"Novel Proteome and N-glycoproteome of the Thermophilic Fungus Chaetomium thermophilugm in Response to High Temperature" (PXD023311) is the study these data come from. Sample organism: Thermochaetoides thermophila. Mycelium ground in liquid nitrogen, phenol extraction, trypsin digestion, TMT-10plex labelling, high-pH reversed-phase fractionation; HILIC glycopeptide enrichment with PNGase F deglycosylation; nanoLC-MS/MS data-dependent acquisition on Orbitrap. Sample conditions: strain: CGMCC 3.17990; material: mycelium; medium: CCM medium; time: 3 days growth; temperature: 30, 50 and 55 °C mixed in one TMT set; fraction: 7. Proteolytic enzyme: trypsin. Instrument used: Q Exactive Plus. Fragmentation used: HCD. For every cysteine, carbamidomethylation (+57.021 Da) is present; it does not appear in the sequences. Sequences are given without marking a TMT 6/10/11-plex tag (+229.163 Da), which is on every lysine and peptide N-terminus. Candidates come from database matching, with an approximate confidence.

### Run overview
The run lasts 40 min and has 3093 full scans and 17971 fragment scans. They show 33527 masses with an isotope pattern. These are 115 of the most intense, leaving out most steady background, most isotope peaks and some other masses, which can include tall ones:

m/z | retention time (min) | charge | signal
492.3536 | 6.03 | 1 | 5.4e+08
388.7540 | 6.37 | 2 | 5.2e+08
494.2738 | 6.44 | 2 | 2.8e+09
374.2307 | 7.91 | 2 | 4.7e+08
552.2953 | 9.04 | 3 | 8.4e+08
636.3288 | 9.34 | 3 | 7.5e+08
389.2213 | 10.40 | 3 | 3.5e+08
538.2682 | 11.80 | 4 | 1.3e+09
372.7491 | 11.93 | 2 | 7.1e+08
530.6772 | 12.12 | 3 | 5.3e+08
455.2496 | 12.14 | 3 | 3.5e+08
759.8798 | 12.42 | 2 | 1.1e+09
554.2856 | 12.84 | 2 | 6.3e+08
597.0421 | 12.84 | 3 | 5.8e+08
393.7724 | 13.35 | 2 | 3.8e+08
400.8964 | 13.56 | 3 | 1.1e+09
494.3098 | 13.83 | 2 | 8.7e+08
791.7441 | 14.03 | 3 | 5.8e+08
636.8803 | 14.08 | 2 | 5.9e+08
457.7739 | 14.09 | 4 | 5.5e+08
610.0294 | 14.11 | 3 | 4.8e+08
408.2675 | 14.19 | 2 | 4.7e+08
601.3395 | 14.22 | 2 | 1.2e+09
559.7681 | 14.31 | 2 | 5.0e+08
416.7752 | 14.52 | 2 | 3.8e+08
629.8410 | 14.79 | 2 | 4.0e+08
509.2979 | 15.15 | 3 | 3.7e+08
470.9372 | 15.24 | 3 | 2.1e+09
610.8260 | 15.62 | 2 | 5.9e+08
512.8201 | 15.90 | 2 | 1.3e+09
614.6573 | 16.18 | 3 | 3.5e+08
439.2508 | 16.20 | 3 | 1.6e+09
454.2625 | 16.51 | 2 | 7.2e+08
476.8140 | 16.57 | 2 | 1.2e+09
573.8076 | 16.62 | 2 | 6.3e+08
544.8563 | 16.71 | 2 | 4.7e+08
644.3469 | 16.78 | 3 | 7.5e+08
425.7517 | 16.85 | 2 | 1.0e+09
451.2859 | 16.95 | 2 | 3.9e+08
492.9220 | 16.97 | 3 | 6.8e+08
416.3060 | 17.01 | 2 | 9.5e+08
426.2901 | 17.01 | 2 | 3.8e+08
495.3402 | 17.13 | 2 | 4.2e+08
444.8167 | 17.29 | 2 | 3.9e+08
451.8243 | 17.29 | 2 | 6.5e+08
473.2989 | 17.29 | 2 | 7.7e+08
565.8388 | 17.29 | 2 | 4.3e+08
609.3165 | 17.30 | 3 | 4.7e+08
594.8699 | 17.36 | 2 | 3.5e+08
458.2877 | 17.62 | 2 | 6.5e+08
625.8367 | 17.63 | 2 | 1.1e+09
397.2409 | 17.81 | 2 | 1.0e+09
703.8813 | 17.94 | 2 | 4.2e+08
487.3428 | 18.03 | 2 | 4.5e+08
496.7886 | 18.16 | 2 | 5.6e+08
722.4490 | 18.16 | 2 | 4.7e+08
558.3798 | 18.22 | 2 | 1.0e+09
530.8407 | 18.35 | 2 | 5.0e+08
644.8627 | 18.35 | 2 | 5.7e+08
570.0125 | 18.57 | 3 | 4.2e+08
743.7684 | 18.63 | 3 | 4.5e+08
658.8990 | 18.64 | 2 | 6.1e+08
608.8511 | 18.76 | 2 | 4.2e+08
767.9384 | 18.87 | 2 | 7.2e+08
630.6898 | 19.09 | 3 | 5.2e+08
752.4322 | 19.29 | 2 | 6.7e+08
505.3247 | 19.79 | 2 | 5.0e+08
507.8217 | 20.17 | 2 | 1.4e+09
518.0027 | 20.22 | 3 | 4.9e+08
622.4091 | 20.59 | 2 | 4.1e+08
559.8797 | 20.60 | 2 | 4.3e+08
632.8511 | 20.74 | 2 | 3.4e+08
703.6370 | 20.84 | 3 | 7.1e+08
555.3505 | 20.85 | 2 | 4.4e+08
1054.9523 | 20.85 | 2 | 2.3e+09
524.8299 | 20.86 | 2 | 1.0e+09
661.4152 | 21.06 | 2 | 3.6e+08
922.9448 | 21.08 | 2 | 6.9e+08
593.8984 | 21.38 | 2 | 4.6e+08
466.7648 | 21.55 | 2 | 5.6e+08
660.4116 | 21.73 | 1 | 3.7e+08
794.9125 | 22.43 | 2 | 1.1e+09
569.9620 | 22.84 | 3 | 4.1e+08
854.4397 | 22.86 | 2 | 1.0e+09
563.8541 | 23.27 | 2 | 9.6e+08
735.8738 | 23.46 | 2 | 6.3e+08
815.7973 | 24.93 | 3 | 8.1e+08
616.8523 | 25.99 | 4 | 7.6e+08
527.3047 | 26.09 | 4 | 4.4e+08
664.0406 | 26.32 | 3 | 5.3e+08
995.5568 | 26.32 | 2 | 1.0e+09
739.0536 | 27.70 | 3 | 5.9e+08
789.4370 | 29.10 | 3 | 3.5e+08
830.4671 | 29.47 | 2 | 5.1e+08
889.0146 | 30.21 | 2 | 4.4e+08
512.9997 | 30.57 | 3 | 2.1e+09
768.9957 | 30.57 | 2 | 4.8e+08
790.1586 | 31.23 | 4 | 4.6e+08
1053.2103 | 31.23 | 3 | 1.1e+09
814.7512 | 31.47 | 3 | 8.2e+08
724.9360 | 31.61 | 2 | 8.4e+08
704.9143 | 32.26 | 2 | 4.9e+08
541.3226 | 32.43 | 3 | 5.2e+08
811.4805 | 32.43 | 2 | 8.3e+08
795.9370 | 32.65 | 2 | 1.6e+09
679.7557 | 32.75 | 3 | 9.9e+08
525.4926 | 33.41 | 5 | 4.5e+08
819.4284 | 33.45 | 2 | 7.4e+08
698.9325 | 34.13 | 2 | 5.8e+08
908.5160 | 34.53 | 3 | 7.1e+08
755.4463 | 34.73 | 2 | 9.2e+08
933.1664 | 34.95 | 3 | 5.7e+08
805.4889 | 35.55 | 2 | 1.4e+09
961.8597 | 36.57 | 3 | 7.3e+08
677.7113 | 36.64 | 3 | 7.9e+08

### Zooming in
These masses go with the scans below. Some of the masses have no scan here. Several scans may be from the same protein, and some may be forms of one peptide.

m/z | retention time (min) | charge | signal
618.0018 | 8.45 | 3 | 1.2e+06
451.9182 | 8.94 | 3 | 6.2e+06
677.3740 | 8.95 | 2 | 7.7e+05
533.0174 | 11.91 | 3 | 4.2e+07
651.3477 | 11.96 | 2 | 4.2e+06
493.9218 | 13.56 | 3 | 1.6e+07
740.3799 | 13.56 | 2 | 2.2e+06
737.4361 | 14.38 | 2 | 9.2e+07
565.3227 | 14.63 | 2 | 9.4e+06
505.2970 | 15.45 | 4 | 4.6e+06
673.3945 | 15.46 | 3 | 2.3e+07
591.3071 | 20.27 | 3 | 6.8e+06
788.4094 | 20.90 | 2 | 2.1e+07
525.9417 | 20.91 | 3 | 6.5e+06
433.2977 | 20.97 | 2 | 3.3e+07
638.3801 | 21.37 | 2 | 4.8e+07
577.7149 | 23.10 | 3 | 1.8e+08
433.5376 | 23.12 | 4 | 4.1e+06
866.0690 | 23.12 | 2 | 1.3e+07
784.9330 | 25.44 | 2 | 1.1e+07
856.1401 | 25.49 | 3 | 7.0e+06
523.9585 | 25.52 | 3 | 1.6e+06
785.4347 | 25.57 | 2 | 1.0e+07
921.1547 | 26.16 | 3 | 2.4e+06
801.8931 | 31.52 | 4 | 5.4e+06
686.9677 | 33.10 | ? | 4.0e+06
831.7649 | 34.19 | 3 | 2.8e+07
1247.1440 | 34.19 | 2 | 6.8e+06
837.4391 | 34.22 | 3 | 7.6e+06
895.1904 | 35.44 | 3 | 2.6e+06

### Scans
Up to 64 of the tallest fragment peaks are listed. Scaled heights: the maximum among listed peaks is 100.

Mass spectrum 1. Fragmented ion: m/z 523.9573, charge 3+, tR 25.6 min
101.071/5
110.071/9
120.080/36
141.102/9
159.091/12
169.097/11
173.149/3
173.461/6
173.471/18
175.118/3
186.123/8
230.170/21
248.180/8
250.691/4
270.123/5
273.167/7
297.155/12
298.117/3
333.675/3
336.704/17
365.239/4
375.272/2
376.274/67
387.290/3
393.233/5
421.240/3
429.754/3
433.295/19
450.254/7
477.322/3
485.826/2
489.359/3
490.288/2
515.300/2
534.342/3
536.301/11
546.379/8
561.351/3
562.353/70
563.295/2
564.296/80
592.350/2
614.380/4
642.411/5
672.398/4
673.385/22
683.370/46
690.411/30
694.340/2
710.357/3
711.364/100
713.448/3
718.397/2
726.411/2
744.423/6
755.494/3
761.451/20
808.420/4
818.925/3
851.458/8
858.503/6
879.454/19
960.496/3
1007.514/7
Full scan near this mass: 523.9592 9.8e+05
Top candidate: YGNFPAQWK as its M+1 isotope (confident)
Ions assigned: 101.071 imm(Q), 120.080 imm(F), 141.102 PA-CO internal, 159.091 imm(W), 169.097 PA internal, 230.170 cleaved tag, 273.167 y2-NH3^2, 297.155 PAQ internal, 365.239 a1, 376.274 y1, 393.233 b1, 421.240 y5-NH3^2, 429.754 y5^2, 450.254 b2, 536.301 a3, 562.353 y2, 564.296 b3, 672.398 y3-H2O, 673.385 y3-NH3, 683.370 a4, 690.411 y3, 694.340 b4-NH3, 711.364 b4, 744.423 y4-NH3, 761.451 y4, 808.420 b5, 851.458 a6, 858.503 y5, 879.454 b6, 1007.514 b7

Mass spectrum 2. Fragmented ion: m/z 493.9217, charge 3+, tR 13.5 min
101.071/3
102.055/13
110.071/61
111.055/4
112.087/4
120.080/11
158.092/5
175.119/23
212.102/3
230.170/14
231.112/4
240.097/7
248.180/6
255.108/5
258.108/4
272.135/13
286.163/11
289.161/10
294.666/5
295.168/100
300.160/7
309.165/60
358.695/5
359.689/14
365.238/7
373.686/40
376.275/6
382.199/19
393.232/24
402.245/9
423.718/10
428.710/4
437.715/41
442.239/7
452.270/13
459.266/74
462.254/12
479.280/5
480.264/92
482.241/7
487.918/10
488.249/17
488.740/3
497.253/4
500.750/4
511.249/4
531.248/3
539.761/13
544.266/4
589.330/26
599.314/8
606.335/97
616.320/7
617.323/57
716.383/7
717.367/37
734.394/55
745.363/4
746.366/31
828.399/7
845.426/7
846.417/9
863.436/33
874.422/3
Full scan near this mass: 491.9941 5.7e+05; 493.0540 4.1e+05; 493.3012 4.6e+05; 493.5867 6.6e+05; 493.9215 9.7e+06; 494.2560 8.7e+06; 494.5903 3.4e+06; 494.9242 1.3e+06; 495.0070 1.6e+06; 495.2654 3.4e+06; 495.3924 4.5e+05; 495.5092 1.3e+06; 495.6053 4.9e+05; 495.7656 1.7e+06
Top candidate: YSHEQFGLNR (confident)
Ions assigned: 101.071 imm(Q), 102.055 imm(E), 110.071 imm(H), 112.087 imm(R-NH3), 120.080 imm(F), 158.092 y1-NH3, 175.119 y1, 230.170 cleaved tag, 240.097 EQ-H2O internal, 258.108 EQ internal, 272.135 y2-NH3, 289.161 y2, 300.160 b3-H2O^2, 309.165 b3^2, 365.238 a1, 373.686 b4^2, 393.232 b1, 402.245 y3, 428.710 b5-H2O^2, 437.715 b5^2, 442.239 y4-NH3, 452.270 a2, 459.266 y4, 462.254 b2-H2O, 480.264 b2, 487.918 precursor-H2O^3, 488.249 precursor-NH3^3, 500.750 y8^2, 511.249 b6^2, 531.248 b7-NH3^2, 539.761 b7^2, 544.266 y9^2, 589.330 a3, 599.314 b3-H2O, 606.335 y5, 617.323 b3, 717.367 y6-NH3, 734.394 y6, 746.366 b4, 845.426 y7-H2O, 863.436 y7, 874.422 b5

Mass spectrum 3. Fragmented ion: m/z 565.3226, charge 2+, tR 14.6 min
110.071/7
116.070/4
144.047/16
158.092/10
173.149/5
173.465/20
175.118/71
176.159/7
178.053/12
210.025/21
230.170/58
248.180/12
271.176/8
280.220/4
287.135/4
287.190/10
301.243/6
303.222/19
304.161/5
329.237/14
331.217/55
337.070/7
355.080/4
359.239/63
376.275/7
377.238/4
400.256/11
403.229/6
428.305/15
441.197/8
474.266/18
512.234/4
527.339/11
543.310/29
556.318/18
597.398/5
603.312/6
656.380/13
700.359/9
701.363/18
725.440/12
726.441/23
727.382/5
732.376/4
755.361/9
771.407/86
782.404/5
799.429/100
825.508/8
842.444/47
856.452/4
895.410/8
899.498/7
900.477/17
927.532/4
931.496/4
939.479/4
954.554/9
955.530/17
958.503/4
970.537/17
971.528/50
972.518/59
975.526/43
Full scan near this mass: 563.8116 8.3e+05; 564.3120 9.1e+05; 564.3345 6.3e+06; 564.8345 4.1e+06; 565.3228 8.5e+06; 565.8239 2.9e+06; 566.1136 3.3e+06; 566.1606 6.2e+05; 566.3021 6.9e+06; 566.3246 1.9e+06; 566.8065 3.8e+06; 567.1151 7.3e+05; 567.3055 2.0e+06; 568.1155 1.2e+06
Top candidate: TPVEDAIR (confident)
Ions assigned: 158.092 y1-NH3, 175.118 y1, 230.170 cleaved tag, 271.176 y2-NH3, 303.222 a1, 331.217 b1, 359.239 y3, 441.197 PVED internal, 474.266 y4, 512.234 PVEDA internal, 527.339 b3, 556.318 precursor-H2O^2, 603.312 y5, 656.380 b4, 771.407 b5, 782.404 y7-NH3, 799.429 y7, 842.444 b6, 927.532 a7, 955.530 b7

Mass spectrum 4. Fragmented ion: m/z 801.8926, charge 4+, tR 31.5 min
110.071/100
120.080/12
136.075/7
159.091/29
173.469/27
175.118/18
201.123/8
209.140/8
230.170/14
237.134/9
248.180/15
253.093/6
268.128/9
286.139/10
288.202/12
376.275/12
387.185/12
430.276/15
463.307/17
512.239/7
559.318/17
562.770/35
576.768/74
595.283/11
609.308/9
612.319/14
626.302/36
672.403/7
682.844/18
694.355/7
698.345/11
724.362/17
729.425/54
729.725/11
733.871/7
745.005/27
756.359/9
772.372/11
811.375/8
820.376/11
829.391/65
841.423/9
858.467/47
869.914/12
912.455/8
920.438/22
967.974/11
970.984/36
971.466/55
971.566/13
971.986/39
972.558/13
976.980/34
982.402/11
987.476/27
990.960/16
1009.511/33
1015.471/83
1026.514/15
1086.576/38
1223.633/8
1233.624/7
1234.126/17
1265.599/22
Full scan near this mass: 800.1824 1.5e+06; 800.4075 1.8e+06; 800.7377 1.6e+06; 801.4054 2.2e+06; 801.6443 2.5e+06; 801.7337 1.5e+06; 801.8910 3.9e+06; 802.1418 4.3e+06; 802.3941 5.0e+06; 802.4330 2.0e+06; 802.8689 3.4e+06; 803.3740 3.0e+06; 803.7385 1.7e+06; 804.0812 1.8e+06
Top candidate: YESYGWHVLTVEDGDHDLEGIEAAIR as its M+1 isotope (confident)
Ions assigned: 110.071 imm(H), 136.075 imm(Y), 159.091 imm(W), 175.118 y1, 201.123 TV internal, 209.140 HV-CO internal, 230.170 cleaved tag, 237.134 HV internal, 253.093 DH internal, 288.202 y2, 430.276 y4, 559.318 y5, 576.768 b7^2, 609.308 b3, 612.319 y11^2, 626.302 b8^2, 672.403 y6, 682.844 b9^2, 698.345 y13^2, 724.362 b10-H2O^2, 729.425 y7, 745.005 b17^3, 772.372 b4, 811.375 b5-H2O, 820.376 y15^2, 829.391 b5, 858.467 y8, 869.914 y16^2, 920.438 y17^2, 967.974 y18-H2O^2, 976.980 y18^2, 987.476 a6, 990.960 b15^2, 1015.471 b6, 1026.514 y19^2, 1086.576 y10, 1223.633 y11

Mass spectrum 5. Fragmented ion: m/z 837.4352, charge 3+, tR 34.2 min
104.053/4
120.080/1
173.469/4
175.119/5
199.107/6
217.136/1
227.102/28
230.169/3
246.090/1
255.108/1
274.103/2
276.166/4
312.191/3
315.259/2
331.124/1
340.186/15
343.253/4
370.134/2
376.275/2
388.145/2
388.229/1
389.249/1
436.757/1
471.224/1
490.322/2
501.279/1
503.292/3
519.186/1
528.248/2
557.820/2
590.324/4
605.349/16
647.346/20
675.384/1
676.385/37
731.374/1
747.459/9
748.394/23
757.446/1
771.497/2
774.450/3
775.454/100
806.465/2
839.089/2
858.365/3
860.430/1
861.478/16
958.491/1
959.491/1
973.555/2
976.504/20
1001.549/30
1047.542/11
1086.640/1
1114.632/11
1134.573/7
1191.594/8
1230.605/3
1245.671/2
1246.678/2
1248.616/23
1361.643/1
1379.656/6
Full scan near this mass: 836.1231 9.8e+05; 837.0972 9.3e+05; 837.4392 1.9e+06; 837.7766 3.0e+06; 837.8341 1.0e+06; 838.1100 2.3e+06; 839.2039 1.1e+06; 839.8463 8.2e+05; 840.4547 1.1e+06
Top candidate: IFDAVPELM(ox)GGSADLTGSNLTR as its M+1 isotope (confident)
Ions assigned: 104.053 imm(M), 120.080 imm(F), 175.119 y1, 199.107 PE-CO internal, 227.102 PE internal, 230.169 cleaved tag, 274.103 SAD internal, 276.166 y2, 315.259 a1, 331.124 GSAD internal, 340.186 PEL internal, 343.253 b1, 389.249 y3, 490.322 b2, 503.292 y4, 590.324 y5, 605.349 b3, 647.346 y6, 676.385 b4, 731.374 y7-NH3, 747.459 a5, 748.394 y7, 757.446 b5-H2O, 775.454 b5, 861.478 y8, 958.491 y9-H2O, 959.491 y9-H2O M+1, 973.555 a7, 976.504 y9, 1001.549 b7, 1047.542 y10, 1086.640 a8, 1114.632 b8, 1134.573 y11, 1191.594 y12, 1230.605 y13-H2O, 1248.616 y13

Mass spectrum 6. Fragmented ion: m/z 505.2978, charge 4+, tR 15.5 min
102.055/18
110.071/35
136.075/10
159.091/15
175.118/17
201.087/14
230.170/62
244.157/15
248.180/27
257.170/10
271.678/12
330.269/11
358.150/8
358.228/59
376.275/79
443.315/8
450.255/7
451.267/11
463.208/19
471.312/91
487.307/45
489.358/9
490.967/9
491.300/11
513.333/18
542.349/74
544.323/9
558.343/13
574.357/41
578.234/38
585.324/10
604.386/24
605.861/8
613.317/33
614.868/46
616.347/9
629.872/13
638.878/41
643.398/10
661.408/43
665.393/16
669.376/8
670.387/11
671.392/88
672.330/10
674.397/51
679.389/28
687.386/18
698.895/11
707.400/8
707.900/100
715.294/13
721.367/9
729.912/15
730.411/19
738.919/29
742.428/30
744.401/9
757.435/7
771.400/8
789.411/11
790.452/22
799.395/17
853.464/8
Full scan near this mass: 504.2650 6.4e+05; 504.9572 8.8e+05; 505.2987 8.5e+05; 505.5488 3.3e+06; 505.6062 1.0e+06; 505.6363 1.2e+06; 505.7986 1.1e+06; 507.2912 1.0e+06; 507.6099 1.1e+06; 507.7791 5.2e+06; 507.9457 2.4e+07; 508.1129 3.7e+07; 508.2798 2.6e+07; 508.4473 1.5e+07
Top candidate: QLAEAEKEGVEK (confident)
Ions assigned: 102.055 imm(E), 201.087 AE internal, 230.170 cleaved tag, 244.157 y2-H2O^2, 358.228 b1, 376.275 y1, 443.315 a2, 471.312 b2, 487.307 y2-H2O, 542.349 b3, 558.343 AEK internal, 574.357 y6^2, 604.386 y3, 605.861 b7-H2O^2, 614.868 b7^2, 616.347 EKE internal, 629.872 y7-H2O^2, 638.878 y7^2, 643.398 y4-H2O, 661.408 y4, 665.393 y8-H2O^2, 670.387 b8-H2O^2, 671.392 b4, 674.397 y8^2, 679.389 b8^2, 687.386 EAEK internal, 698.895 b9-H2O^2, 707.900 b9^2, 729.912 y9-H2O^2, 730.411 y9-NH3^2, 738.919 y9^2, 742.428 b5, 757.435 b10^2, 790.452 y5, 853.464 b6-H2O

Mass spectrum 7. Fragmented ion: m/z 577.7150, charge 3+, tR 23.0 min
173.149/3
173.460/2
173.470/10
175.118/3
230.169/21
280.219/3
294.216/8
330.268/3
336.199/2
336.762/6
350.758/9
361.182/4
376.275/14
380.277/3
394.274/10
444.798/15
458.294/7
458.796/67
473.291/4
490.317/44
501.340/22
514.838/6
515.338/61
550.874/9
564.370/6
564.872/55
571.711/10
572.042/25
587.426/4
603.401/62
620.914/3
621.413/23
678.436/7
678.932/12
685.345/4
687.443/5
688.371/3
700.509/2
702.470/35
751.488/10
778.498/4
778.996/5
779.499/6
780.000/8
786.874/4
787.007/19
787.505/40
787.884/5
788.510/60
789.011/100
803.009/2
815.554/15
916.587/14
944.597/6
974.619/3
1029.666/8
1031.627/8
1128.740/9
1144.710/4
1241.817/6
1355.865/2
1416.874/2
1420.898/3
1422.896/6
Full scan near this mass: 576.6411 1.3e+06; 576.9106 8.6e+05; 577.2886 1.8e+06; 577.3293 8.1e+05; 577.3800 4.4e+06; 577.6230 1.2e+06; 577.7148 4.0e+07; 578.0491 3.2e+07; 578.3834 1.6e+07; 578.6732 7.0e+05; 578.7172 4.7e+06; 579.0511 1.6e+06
Top candidate: KLSEIVLNK (confident)
Ions assigned: 230.169 cleaved tag, 294.216 b1^2, 350.758 b2^2, 376.275 y1, 394.274 b3^2, 458.796 b4^2, 473.291 y2-NH3, 490.317 y2, 515.338 b5^2, 564.872 b6^2, 571.711 precursor-H2O^3, 572.042 precursor-NH3^3, 587.426 b1, 603.401 y3, 621.413 b7^2, 678.436 b8^2, 700.509 b2, 702.470 y4, 815.554 y5, 916.587 b4, 944.597 y6, 1029.666 b5, 1031.627 y7, 1128.740 b6, 1144.710 y8, 1241.817 b7, 1355.865 b8

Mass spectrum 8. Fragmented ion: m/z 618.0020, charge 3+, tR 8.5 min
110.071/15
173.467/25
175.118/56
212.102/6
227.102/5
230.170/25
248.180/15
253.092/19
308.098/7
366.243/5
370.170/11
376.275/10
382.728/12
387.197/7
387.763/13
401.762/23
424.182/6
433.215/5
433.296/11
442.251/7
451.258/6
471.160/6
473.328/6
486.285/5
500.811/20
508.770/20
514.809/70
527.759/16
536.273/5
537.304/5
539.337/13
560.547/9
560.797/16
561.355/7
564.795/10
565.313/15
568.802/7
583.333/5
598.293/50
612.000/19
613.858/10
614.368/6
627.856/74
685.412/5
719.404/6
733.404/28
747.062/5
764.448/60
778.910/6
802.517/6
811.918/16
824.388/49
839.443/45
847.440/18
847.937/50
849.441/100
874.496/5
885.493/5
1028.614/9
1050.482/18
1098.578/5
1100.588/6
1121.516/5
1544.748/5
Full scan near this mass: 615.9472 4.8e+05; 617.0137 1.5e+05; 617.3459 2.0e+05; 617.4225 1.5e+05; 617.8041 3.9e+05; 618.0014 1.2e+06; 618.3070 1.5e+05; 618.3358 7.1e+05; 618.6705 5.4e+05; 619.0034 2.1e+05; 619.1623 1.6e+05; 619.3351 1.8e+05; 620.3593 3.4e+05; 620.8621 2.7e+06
Top candidate: SGKAPEPEPNPDR (confident)
Ions assigned: 175.118 y1, 212.102 PN internal, 227.102 PE internal, 230.170 cleaved tag, 366.243 b3^2, 370.170 y3-NH3, 387.197 y3, 401.762 b4^2, 424.182 PNPD internal, 514.809 b6^2, 598.293 y5, 612.000 precursor-H2O^3, 627.856 b8^2, 733.404 b10^2, 802.517 b4, 824.388 y7, 839.443 b12^2, 1028.614 b6, 1050.482 y9, 1121.516 y10

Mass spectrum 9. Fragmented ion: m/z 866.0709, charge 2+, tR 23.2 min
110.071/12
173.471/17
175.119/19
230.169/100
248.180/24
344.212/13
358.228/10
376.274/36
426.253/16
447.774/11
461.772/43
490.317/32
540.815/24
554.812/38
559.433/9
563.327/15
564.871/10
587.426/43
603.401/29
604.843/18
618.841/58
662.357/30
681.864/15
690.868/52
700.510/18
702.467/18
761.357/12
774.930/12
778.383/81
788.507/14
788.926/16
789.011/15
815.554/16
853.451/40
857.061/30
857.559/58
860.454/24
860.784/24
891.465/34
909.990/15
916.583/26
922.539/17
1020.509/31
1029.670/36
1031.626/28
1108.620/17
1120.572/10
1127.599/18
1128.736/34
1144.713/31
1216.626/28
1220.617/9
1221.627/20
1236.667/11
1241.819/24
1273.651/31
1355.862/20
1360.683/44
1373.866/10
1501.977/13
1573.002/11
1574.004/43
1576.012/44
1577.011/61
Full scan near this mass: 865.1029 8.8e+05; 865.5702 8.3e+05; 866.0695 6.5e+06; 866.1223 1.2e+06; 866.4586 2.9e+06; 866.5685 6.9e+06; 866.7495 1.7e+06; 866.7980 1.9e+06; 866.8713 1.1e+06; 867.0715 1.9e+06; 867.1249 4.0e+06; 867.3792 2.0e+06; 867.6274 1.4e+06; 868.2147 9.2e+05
The same neutral mass as scan 7, in a different charge state and at about the same time. Shared peaks include scan 7's b8, y1, y2, y3, y4, y5, y7 and y8.
Top candidate: KLSEIVLNK (confident)
Ions assigned: 230.169 cleaved tag, 376.274 y1, 490.317 y2, 559.433 a1, 564.871 b6^2, 587.426 b1, 603.401 y3, 700.510 b2, 702.467 y4, 815.554 y5, 857.061 precursor-H2O^2, 857.559 precursor-NH3^2, 916.583 b4, 1029.670 b5, 1031.626 y7, 1128.736 b6, 1144.713 y8, 1241.819 b7, 1355.862 b8

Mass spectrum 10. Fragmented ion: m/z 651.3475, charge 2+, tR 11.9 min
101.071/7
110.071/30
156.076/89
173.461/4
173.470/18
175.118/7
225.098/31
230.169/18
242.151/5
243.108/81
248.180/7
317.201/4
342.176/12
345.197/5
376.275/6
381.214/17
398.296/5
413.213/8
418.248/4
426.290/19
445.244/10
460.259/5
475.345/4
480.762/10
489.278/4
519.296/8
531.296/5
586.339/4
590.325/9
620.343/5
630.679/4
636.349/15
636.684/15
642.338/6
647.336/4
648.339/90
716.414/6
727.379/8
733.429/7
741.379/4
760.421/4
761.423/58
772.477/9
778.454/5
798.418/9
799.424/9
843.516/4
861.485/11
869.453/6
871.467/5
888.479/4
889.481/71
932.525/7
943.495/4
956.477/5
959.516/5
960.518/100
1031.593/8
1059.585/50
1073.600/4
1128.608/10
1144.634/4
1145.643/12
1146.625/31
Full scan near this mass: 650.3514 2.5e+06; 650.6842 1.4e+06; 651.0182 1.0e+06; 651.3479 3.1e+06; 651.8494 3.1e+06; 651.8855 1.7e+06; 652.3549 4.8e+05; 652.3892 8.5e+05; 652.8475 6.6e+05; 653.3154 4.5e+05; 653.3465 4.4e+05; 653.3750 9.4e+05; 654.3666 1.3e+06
Top candidate: STTEIQAVSH (confident)
Ions assigned: 101.071 imm(Q), 110.071 imm(H), 156.076 y1, 225.098 y2-H2O, 230.169 cleaved tag, 242.151 IQ internal, 243.108 y2, 317.201 b1, 342.176 y3, 413.213 y4, 418.248 b2, 519.296 b3, 620.343 a4, 636.349 y6-H2O, 642.338 precursor-H2O^2, 648.339 b4, 733.429 a5, 761.423 b5, 861.485 a6, 871.467 b6-H2O, 889.481 b6, 932.525 a7, 943.495 b7-NH3, 960.518 b7, 1031.593 a8, 1059.585 b8, 1128.608 b9-H2O, 1146.625 b9

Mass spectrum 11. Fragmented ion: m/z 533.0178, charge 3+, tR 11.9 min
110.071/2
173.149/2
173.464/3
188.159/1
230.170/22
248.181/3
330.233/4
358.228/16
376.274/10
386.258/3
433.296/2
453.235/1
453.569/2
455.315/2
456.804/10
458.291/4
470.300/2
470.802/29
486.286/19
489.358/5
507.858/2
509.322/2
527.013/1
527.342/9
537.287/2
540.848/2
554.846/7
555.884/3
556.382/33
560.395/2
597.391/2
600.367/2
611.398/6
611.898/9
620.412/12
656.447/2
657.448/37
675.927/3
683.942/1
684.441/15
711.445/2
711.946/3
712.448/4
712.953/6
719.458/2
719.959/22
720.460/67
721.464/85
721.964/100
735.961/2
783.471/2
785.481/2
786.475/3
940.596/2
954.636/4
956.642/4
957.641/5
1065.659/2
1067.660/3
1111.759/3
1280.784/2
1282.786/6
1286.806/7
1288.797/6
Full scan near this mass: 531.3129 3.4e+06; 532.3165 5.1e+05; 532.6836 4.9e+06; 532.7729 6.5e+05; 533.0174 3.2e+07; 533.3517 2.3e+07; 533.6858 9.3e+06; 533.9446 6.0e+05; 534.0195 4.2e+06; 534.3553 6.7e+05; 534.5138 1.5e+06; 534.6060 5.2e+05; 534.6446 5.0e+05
Top candidate: QQPKPALK (confident)
Ions assigned: 230.170 cleaved tag, 330.233 a1, 358.228 b1, 376.274 y1, 458.291 a2, 470.802 b4^2, 486.286 b2, 489.358 y2, 507.858 y5^2, 527.013 precursor-H2O^3, 527.342 precursor-NH3^3, 554.846 b6^2, 556.382 y6^2, 560.395 y3, 611.898 y7-NH3^2, 620.412 y7^2, 657.448 y4, 940.596 b4, 1111.759 y6

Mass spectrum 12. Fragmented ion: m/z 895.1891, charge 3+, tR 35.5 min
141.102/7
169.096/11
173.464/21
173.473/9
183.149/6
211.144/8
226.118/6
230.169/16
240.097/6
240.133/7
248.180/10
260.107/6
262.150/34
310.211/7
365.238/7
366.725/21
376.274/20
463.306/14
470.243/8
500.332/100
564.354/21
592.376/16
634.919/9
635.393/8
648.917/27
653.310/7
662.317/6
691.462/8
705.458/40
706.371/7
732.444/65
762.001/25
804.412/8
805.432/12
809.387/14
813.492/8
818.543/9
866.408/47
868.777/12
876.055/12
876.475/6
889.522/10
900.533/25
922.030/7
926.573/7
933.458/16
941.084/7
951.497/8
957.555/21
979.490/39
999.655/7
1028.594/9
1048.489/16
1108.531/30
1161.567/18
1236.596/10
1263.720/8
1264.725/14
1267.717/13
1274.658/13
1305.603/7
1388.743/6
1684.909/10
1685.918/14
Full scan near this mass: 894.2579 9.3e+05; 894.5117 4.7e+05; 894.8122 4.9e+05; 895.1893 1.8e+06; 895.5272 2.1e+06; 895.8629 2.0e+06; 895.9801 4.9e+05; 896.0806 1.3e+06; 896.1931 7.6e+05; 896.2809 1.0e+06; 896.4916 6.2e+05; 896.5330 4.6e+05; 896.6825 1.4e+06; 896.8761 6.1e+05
Top candidate: ALIKDPSILILDEATAALDSR (probable)
Ions assigned: 230.169 cleaved tag, 262.150 y2, 500.332 b5^2, 592.376 b7^2, 648.917 b8^2, 705.458 b9^2, 762.001 b10^2, 804.412 y8, 818.543 b11^2, 876.055 b12^2, 889.522 precursor-NH3^3, 933.458 y9, 999.655 b5, 1048.489 y10, 1161.567 y11, 1274.658 y12, 1684.909 y16, 1685.918 y16 M+1

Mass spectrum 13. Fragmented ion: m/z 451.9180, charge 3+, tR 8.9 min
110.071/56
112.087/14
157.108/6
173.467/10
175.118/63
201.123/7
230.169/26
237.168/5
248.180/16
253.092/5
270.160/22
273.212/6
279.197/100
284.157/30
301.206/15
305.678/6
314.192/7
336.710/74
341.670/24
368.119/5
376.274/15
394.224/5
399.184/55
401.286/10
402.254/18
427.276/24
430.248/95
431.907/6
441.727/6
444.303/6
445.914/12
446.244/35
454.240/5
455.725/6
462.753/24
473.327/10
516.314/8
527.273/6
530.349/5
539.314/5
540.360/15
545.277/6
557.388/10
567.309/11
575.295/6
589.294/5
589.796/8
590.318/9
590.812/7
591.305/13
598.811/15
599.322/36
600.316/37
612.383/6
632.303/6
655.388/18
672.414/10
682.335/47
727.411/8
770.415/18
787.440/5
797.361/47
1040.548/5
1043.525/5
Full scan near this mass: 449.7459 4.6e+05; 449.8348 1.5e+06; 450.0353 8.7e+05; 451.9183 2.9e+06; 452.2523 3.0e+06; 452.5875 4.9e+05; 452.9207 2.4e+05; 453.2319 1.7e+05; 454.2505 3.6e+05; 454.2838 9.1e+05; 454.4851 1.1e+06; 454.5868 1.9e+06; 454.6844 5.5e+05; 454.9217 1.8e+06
Top candidate: AEHDDLLRR (confident)
Ions assigned: 110.071 imm(H), 112.087 imm(R-NH3), 157.108 y1-H2O, 175.118 y1, 230.169 cleaved tag, 253.092 HD internal, 273.212 a1, 279.197 y4^2, 284.157 b3^2, 301.206 b1, 314.192 y2-NH3, 336.710 y5^2, 341.670 b4^2, 368.119 HDD internal, 394.224 y6^2, 399.184 b5^2, 402.254 a2, 427.276 y3-NH3, 430.248 b2, 444.303 y3, 445.914 precursor-H2O^3, 446.244 precursor-NH3^3, 454.240 y7-NH3^2, 455.725 b6^2, 462.753 y7^2, 527.273 y8^2, 539.314 a3, 540.360 y4-NH3, 557.388 y4, 567.309 b3, 590.318 b8^2, 655.388 y5-NH3, 672.414 y5, 682.335 b4, 770.415 y6-NH3, 787.440 y6, 797.361 b5

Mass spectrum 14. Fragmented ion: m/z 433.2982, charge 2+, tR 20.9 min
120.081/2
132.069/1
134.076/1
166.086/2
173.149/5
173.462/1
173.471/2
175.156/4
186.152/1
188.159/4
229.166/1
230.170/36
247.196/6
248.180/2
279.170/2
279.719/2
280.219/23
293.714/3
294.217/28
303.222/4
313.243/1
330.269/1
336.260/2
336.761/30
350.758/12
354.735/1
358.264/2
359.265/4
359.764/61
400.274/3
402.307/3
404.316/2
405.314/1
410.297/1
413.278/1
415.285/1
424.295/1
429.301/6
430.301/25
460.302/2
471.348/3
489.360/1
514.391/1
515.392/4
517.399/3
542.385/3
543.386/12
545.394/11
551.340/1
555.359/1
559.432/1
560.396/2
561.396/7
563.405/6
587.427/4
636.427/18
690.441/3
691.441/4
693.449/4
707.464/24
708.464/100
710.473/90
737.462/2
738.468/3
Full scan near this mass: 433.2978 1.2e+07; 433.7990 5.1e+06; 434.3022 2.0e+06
Top candidate: unassigned

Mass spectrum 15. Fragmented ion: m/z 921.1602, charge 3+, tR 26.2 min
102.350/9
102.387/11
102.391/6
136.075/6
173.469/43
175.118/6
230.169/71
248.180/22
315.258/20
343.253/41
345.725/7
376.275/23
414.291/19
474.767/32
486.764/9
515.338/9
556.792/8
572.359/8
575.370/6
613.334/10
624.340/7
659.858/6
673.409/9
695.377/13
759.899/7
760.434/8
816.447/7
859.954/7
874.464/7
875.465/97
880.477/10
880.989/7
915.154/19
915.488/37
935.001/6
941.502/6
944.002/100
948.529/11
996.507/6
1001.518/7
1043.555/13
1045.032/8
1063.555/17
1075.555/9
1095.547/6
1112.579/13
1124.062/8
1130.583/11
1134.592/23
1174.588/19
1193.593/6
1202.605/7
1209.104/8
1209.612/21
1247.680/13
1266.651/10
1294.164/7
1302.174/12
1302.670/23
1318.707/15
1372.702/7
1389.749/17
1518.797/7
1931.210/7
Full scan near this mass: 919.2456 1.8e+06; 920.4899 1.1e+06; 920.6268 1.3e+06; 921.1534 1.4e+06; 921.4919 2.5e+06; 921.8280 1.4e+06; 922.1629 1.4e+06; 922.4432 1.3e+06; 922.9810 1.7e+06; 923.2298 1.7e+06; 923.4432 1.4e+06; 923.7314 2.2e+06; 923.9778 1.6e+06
Top candidate: LATGTSDPASLEAALADEEASRK (confident)
Ions assigned: 230.169 cleaved tag, 315.258 a1, 343.253 b1, 345.725 y4^2, 376.275 y1, 414.291 b2, 474.767 y6^2, 515.338 b3, 572.359 b4, 624.340 y9^2, 659.858 y10^2, 673.409 b5, 695.377 y11^2, 759.899 y12^2, 760.434 b6, 816.447 y13^2, 859.954 y14^2, 875.465 b7, 915.154 precursor-H2O^3, 915.488 precursor-NH3^3, 935.001 y16-H2O^2, 944.002 y16^2, 948.529 y6, 1001.518 y17^2, 1043.555 b9, 1045.032 y18^2, 1063.555 y7, 1095.547 y19^2, 1112.579 b10-H2O, 1124.062 y20^2, 1130.583 b10, 1134.592 y8, 1174.588 y21^2, 1193.593 b22^2, 1247.680 y9, 1318.707 y10, 1372.702 b12, 1389.749 y11, 1518.797 y12

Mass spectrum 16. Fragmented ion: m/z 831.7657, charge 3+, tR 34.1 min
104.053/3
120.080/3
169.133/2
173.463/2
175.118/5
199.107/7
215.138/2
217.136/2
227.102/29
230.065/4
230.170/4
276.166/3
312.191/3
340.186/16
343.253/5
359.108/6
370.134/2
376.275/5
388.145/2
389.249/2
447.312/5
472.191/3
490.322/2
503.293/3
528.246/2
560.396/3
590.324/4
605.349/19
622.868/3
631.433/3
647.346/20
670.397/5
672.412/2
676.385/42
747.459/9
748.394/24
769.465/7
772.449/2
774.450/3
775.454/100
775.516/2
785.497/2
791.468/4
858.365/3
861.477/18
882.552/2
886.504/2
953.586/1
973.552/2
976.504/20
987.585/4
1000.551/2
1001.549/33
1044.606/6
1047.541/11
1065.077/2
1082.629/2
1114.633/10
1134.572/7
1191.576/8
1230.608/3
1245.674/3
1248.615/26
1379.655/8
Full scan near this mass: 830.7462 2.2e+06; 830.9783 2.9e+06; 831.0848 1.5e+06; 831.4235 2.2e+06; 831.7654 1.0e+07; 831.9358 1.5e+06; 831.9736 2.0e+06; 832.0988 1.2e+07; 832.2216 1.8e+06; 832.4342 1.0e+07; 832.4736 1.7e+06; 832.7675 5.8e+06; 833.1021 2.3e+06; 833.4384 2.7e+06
Top candidate: IFDAVPELMGGSADLTGSNLTR (confident)
Ions assigned: 104.053 imm(M), 120.080 imm(F), 175.118 y1, 199.107 PE-CO internal, 215.138 LT internal, 227.102 PE internal, 230.170 cleaved tag, 276.166 y2, 340.186 PEL internal, 343.253 b1, 389.249 y3, 490.322 b2, 503.293 y4, 528.246 PELMG internal, 590.324 y5, 605.349 b3, 647.346 y6, 676.385 b4, 747.459 a5, 748.394 y7, 775.454 b5, 861.477 y8, 973.552 a7, 976.504 y9, 1001.549 b7, 1047.541 y10, 1114.633 b8, 1134.572 y11, 1230.608 y13-H2O, 1245.674 b9, 1248.615 y13, 1379.655 y14

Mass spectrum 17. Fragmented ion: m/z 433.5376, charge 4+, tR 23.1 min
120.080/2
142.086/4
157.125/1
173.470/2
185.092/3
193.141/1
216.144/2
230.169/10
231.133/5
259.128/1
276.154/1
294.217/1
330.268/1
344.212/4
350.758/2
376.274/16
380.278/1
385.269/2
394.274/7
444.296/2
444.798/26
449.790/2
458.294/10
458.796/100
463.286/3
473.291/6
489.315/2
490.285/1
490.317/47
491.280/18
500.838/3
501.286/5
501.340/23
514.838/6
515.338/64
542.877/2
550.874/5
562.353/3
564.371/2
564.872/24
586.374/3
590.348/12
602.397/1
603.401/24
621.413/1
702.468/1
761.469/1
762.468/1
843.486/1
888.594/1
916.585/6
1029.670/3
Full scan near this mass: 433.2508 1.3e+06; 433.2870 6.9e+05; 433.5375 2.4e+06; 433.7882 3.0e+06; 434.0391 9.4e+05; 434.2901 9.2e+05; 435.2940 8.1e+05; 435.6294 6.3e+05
The same neutral mass as scan 7, at another charge and at about the same time. Recurring here: scan 7's b5, b5^2, b6^2, b7^2, y1, y2, y3 and y4.
Top candidate: KLSEIVLNK (confident)
Ions assigned: 230.169 cleaved tag, 294.217 b1^2, 350.758 b2^2, 376.274 y1, 385.269 b3-H2O^2, 394.274 b3^2, 449.790 b4-H2O^2, 458.796 b4^2, 473.291 y2-NH3, 490.317 y2, 515.338 b5^2, 564.872 b6^2, 586.374 y3-NH3, 603.401 y3, 621.413 b7^2, 702.468 y4, 888.594 a4, 916.585 b4, 1029.670 b5

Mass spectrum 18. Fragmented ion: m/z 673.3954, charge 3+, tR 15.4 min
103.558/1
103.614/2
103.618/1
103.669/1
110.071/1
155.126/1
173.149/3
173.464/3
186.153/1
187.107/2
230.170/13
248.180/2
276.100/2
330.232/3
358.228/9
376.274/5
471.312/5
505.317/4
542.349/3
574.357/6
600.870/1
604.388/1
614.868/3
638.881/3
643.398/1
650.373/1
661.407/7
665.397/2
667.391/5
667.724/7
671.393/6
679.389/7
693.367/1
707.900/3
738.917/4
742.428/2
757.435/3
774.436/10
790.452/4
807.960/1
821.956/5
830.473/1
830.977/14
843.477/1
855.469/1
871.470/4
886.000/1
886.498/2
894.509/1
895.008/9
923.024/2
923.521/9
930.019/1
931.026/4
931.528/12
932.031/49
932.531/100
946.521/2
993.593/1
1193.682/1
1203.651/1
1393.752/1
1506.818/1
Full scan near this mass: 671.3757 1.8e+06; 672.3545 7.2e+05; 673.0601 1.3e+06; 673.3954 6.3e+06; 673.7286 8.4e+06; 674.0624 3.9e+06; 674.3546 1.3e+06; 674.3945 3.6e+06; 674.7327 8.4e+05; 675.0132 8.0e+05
Same neutral mass as scan 6, at another charge and at about the same time. Shared peaks include that scan's b10^2, y1, y3, y4, y5, y6^2, y7^2 and y9^2.
Top candidate: QLAEAEKEGVEK (confident)
Ions assigned: 230.170 cleaved tag, 330.232 a1, 358.228 b1, 376.274 y1, 471.312 b2, 505.317 y2, 542.349 b3, 574.357 y6^2, 604.388 y3, 614.868 b7^2, 638.881 y7^2, 643.398 y4-H2O, 661.407 y4, 665.397 y8-H2O^2, 667.391 precursor-H2O^3, 667.724 precursor-NH3^3, 671.393 b4, 679.389 b8^2, 707.900 b9^2, 738.917 y9^2, 742.428 b5, 757.435 b10^2, 774.436 y10^2, 790.452 y5, 821.956 b11^2, 830.977 y11^2, 843.477 a6, 871.470 b6

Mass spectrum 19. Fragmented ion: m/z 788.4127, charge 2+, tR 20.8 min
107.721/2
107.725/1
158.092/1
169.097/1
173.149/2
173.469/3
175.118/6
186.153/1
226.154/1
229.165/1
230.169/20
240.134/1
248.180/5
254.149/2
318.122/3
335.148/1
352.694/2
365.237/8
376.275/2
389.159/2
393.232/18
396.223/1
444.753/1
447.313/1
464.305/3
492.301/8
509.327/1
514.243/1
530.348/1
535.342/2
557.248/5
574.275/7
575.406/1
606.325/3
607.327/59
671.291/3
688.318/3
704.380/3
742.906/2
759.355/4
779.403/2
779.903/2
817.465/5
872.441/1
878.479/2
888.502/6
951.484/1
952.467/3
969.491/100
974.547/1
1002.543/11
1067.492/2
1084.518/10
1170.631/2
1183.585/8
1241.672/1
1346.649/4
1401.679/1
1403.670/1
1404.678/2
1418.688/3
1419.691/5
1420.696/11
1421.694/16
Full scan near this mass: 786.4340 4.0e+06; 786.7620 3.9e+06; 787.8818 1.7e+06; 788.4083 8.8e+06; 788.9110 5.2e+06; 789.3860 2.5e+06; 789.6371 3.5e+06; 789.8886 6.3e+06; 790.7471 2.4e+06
Top candidate: YVDPLANPAACR (confident)
Ions assigned: 158.092 y1-NH3, 169.097 PA internal, 175.118 y1, 230.169 cleaved tag, 240.134 PAA internal, 318.122 y2-NH3, 335.148 y2, 365.237 a1, 389.159 y3-NH3, 393.232 b1, 396.223 PLAN internal, 464.305 a2, 492.301 b2, 557.248 y5-NH3, 574.275 y5, 607.327 b3, 671.291 y6-NH3, 688.318 y6, 704.380 b4, 759.355 y7, 779.403 precursor-H2O^2, 779.903 precursor-NH3^2, 817.465 b5, 872.441 y8, 888.502 b6, 952.467 y9-NH3, 969.491 y9, 974.547 a7, 1002.543 b7, 1067.492 y10-NH3, 1084.518 y10, 1170.631 b9, 1183.585 y11, 1241.672 b10

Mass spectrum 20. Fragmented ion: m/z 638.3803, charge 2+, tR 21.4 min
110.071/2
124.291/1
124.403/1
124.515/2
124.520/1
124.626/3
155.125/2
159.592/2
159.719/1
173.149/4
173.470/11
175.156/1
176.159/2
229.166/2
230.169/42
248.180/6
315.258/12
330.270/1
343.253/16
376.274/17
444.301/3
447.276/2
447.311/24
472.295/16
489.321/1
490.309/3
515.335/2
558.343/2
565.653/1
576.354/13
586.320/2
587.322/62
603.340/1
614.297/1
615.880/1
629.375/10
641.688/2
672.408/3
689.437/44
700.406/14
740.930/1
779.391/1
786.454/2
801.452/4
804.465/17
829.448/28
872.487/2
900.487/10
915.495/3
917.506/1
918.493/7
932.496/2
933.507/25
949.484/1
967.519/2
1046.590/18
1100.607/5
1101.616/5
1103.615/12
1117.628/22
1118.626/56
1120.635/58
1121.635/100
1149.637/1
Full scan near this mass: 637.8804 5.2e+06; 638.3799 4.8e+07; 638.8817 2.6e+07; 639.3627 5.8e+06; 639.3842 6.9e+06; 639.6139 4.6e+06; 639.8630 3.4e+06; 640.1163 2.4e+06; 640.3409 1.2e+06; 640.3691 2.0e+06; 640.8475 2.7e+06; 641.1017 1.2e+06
Top candidate: LEDLEAK (confident)
Ions assigned: 230.169 cleaved tag, 315.258 a1, 343.253 b1, 376.274 y1, 444.301 a2, 447.311 y2, 472.295 b2, 558.343 y3-H2O, 576.354 y3, 587.322 b3, 629.375 precursor-H2O^2, 672.408 y4-NH3, 689.437 y4, 700.406 b4, 786.454 y5-H2O, 801.452 a5, 804.465 y5, 829.448 b5, 872.487 a6, 900.487 b6, 915.495 y6-H2O, 933.507 y6

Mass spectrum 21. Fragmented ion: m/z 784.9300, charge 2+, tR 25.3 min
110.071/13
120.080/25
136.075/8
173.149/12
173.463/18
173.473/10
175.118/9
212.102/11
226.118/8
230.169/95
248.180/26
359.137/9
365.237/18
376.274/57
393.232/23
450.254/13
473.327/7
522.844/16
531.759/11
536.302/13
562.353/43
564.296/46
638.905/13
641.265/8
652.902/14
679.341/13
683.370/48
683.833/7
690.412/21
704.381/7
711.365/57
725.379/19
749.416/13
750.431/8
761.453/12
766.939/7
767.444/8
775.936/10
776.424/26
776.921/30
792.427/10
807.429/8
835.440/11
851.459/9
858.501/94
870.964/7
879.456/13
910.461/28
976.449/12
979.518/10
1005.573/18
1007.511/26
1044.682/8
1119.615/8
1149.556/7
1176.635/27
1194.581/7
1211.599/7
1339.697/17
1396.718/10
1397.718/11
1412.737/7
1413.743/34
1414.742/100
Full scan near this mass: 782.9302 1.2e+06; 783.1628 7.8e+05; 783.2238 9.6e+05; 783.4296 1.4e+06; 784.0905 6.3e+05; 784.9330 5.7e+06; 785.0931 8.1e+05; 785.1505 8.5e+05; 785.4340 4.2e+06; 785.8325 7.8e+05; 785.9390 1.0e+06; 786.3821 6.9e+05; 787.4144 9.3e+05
Top candidate: YGNFPAQWK (confident)
Ions assigned: 120.080 imm(F), 136.075 imm(Y), 230.169 cleaved tag, 365.237 a1, 376.274 y1, 393.232 b1, 450.254 b2, 536.302 a3, 562.353 y2, 564.296 b3, 683.370 a4, 690.412 y3, 711.365 b4, 761.453 y4, 776.424 precursor-NH3^2, 776.921 precursor-NH3^2 M+1, 851.459 a6, 858.501 y5, 879.456 b6, 979.518 a7, 1005.573 y6, 1007.511 b7, 1119.615 y7, 1176.635 y8

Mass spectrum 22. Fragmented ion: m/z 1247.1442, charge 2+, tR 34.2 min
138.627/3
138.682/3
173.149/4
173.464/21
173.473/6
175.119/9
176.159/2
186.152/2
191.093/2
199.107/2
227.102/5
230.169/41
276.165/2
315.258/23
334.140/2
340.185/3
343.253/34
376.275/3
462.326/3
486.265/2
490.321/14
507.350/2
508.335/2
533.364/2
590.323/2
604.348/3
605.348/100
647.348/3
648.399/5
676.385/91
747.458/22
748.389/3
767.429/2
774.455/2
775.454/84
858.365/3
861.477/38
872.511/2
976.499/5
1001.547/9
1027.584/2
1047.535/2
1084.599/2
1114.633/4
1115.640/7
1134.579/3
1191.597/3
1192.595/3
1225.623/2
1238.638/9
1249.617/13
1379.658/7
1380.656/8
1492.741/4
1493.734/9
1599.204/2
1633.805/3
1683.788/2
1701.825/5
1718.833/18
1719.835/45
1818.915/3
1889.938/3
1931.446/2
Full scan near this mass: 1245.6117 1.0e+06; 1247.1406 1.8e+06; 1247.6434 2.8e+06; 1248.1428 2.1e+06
Same neutral mass as scan 16, at another charge and at about the same time. Shared peaks include that scan's y5, y6, y7, y8, y9, y10, y11 and y14.
Top candidate: IFDAVPELMGGSADLTGSNLTR (confident)
Ions assigned: 175.119 y1, 199.107 PE-CO internal, 227.102 PE internal, 230.169 cleaved tag, 276.165 y2, 315.258 a1, 334.140 FDA internal, 340.185 PEL internal, 343.253 b1, 462.326 a2, 486.265 y4-NH3, 490.321 b2, 590.323 y5, 605.348 b3, 647.348 y6, 676.385 b4, 747.458 a5, 748.389 y7, 775.454 b5, 861.477 y8, 872.511 b6, 976.499 y9, 1001.547 b7, 1047.535 y10, 1114.633 b8, 1134.579 y11, 1191.597 y12, 1192.595 y12 M+1, 1238.638 precursor-NH3^2, 1379.658 y14, 1380.656 y14 M+1, 1492.741 y15, 1701.825 y17-NH3, 1718.833 y17

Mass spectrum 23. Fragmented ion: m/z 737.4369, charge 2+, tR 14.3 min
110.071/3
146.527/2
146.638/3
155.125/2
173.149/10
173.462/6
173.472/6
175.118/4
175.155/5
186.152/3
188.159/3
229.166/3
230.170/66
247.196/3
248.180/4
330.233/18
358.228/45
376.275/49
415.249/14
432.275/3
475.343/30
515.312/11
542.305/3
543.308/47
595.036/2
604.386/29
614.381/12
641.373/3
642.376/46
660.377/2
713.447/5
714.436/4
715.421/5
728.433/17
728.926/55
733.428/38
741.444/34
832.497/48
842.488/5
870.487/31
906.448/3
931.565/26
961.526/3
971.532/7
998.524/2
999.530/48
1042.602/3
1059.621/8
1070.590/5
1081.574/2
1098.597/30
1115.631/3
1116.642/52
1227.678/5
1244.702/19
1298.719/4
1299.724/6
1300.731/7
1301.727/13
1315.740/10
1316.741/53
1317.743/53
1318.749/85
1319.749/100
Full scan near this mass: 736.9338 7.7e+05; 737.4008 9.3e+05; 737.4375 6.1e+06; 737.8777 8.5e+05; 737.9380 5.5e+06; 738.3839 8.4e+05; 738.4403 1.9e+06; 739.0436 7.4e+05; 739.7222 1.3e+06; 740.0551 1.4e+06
Top candidate: QGQVVEEVK (confident)
Ions assigned: 230.170 cleaved tag, 330.233 a1, 358.228 b1, 376.275 y1, 415.249 b2, 475.343 y2, 515.312 a3, 543.308 b3, 604.386 y3, 614.381 a4, 642.376 b4, 713.447 a5, 715.421 y4-H2O, 728.433 precursor-H2O^2, 728.926 precursor-NH3^2, 733.428 y4, 741.444 b5, 832.497 y5, 842.488 a6, 870.487 b6, 931.565 y6, 971.532 a7, 999.530 b7, 1042.602 y7-NH3, 1059.621 y7, 1081.574 b8-NH3, 1098.597 b8, 1116.642 y8

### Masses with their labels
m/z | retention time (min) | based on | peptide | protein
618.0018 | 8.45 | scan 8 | SGKAPEPEPNPDR | Striatin N-terminal domain-containing protein (G0RYQ9)
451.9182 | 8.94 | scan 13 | AEHDDLLRR | Transketolase (G0SGL7)
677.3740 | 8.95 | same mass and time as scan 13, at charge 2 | AEHDDLLRR | Transketolase (G0SGL7)
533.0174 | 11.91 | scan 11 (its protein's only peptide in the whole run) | QQPKPALK | Eukaryotic translation initiation factor 2 subunit gamma (G0SBQ1) (rests on one peptide)
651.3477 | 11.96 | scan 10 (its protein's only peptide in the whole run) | STTEIQAVSH | Putative GTP binding protein (G0RZ49) (rests on one peptide)
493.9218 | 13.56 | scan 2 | YSHEQFGLNR | Transketolase (G0SGL7)
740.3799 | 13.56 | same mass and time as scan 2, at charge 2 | YSHEQFGLNR | Transketolase (G0SGL7)
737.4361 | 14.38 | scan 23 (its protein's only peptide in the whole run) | QGQVVEEVK | 40S ribosomal protein S8 (G0RY45) (rests on one peptide)
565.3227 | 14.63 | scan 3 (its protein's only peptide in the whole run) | TPVEDAIR | Bola-like protein (G0SCU2) (rests on one peptide)
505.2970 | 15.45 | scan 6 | QLAEAEKEGVEK | Putative cytoplasm protein (G0SBY0)
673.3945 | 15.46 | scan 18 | QLAEAEKEGVEK | Putative cytoplasm protein (G0SBY0)
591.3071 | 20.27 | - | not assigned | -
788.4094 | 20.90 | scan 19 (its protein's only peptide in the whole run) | YVDPLANPAACR | 1,3-beta-glucanosyltransferase (G0SH48) (rests on one peptide)
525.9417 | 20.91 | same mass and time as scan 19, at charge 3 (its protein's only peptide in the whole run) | YVDPLANPAACR | 1,3-beta-glucanosyltransferase (G0SH48) (rests on one peptide)
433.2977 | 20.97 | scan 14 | not assigned | -
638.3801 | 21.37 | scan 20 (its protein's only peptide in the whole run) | LEDLEAK | C2H2-type domain-containing protein (G0SEG7) (rests on one peptide)
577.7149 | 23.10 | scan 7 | KLSEIVLNK | Transketolase (G0SGL7)
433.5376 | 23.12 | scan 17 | KLSEIVLNK | Transketolase (G0SGL7)
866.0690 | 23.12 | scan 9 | KLSEIVLNK | Transketolase (G0SGL7)
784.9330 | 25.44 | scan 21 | YGNFPAQWK | Putative cytoplasm protein (G0SBY0)
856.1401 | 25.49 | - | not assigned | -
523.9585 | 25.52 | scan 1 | YGNFPAQWK as its M+1 isotope | Putative cytoplasm protein (G0SBY0)
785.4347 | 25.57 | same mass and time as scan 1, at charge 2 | YGNFPAQWK as its M+1 isotope | Putative cytoplasm protein (G0SBY0)
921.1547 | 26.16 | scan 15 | LATGTSDPASLEAALADEEASRK | Striatin N-terminal domain-containing protein (G0RYQ9)
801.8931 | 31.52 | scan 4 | YESYGWHVLTVEDGDHDLEGIEAAIR as its M+1 isotope | Transketolase (G0SGL7)
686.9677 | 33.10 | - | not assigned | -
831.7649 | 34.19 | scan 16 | IFDAVPELMGGSADLTGSNLTR | Transketolase (G0SGL7)
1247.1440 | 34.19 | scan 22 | IFDAVPELMGGSADLTGSNLTR | Transketolase (G0SGL7)
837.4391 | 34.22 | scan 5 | IFDAVPELM(ox)GGSADLTGSNLTR as its M+1 isotope | Transketolase (G0SGL7)
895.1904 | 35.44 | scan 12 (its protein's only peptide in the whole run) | ALIKDPSILILDEATAALDSR | Mating factor A secretion protein STE6-like protein (G0S4D2) (rests on one peptide)

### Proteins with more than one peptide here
- Scans 1, 6, 18 and 21: 2 peptides of Putative cytoplasm protein (CTHT_0055190, G0SBY0, Chaetomium thermophilum). These scans cover residues 18-29 and 83-91 of its 517 residues.
- Scans 2, 4, 5, 7, 9, 13, 16, 17 and 22: 5 peptides of Transketolase (CTHT_0066780, G0SGL7, Chaetomium thermophilum). These scans cover residues 208-233, 325-333, 360-390 and 626-635 of its 686 residues.
- Scans 8 and 15: 2 peptides of Striatin N-terminal domain-containing protein (CTHT_0007560, G0RYQ9, Chaetomium thermophilum). These scans cover residues 104-116 and 131-153 of its 835 residues.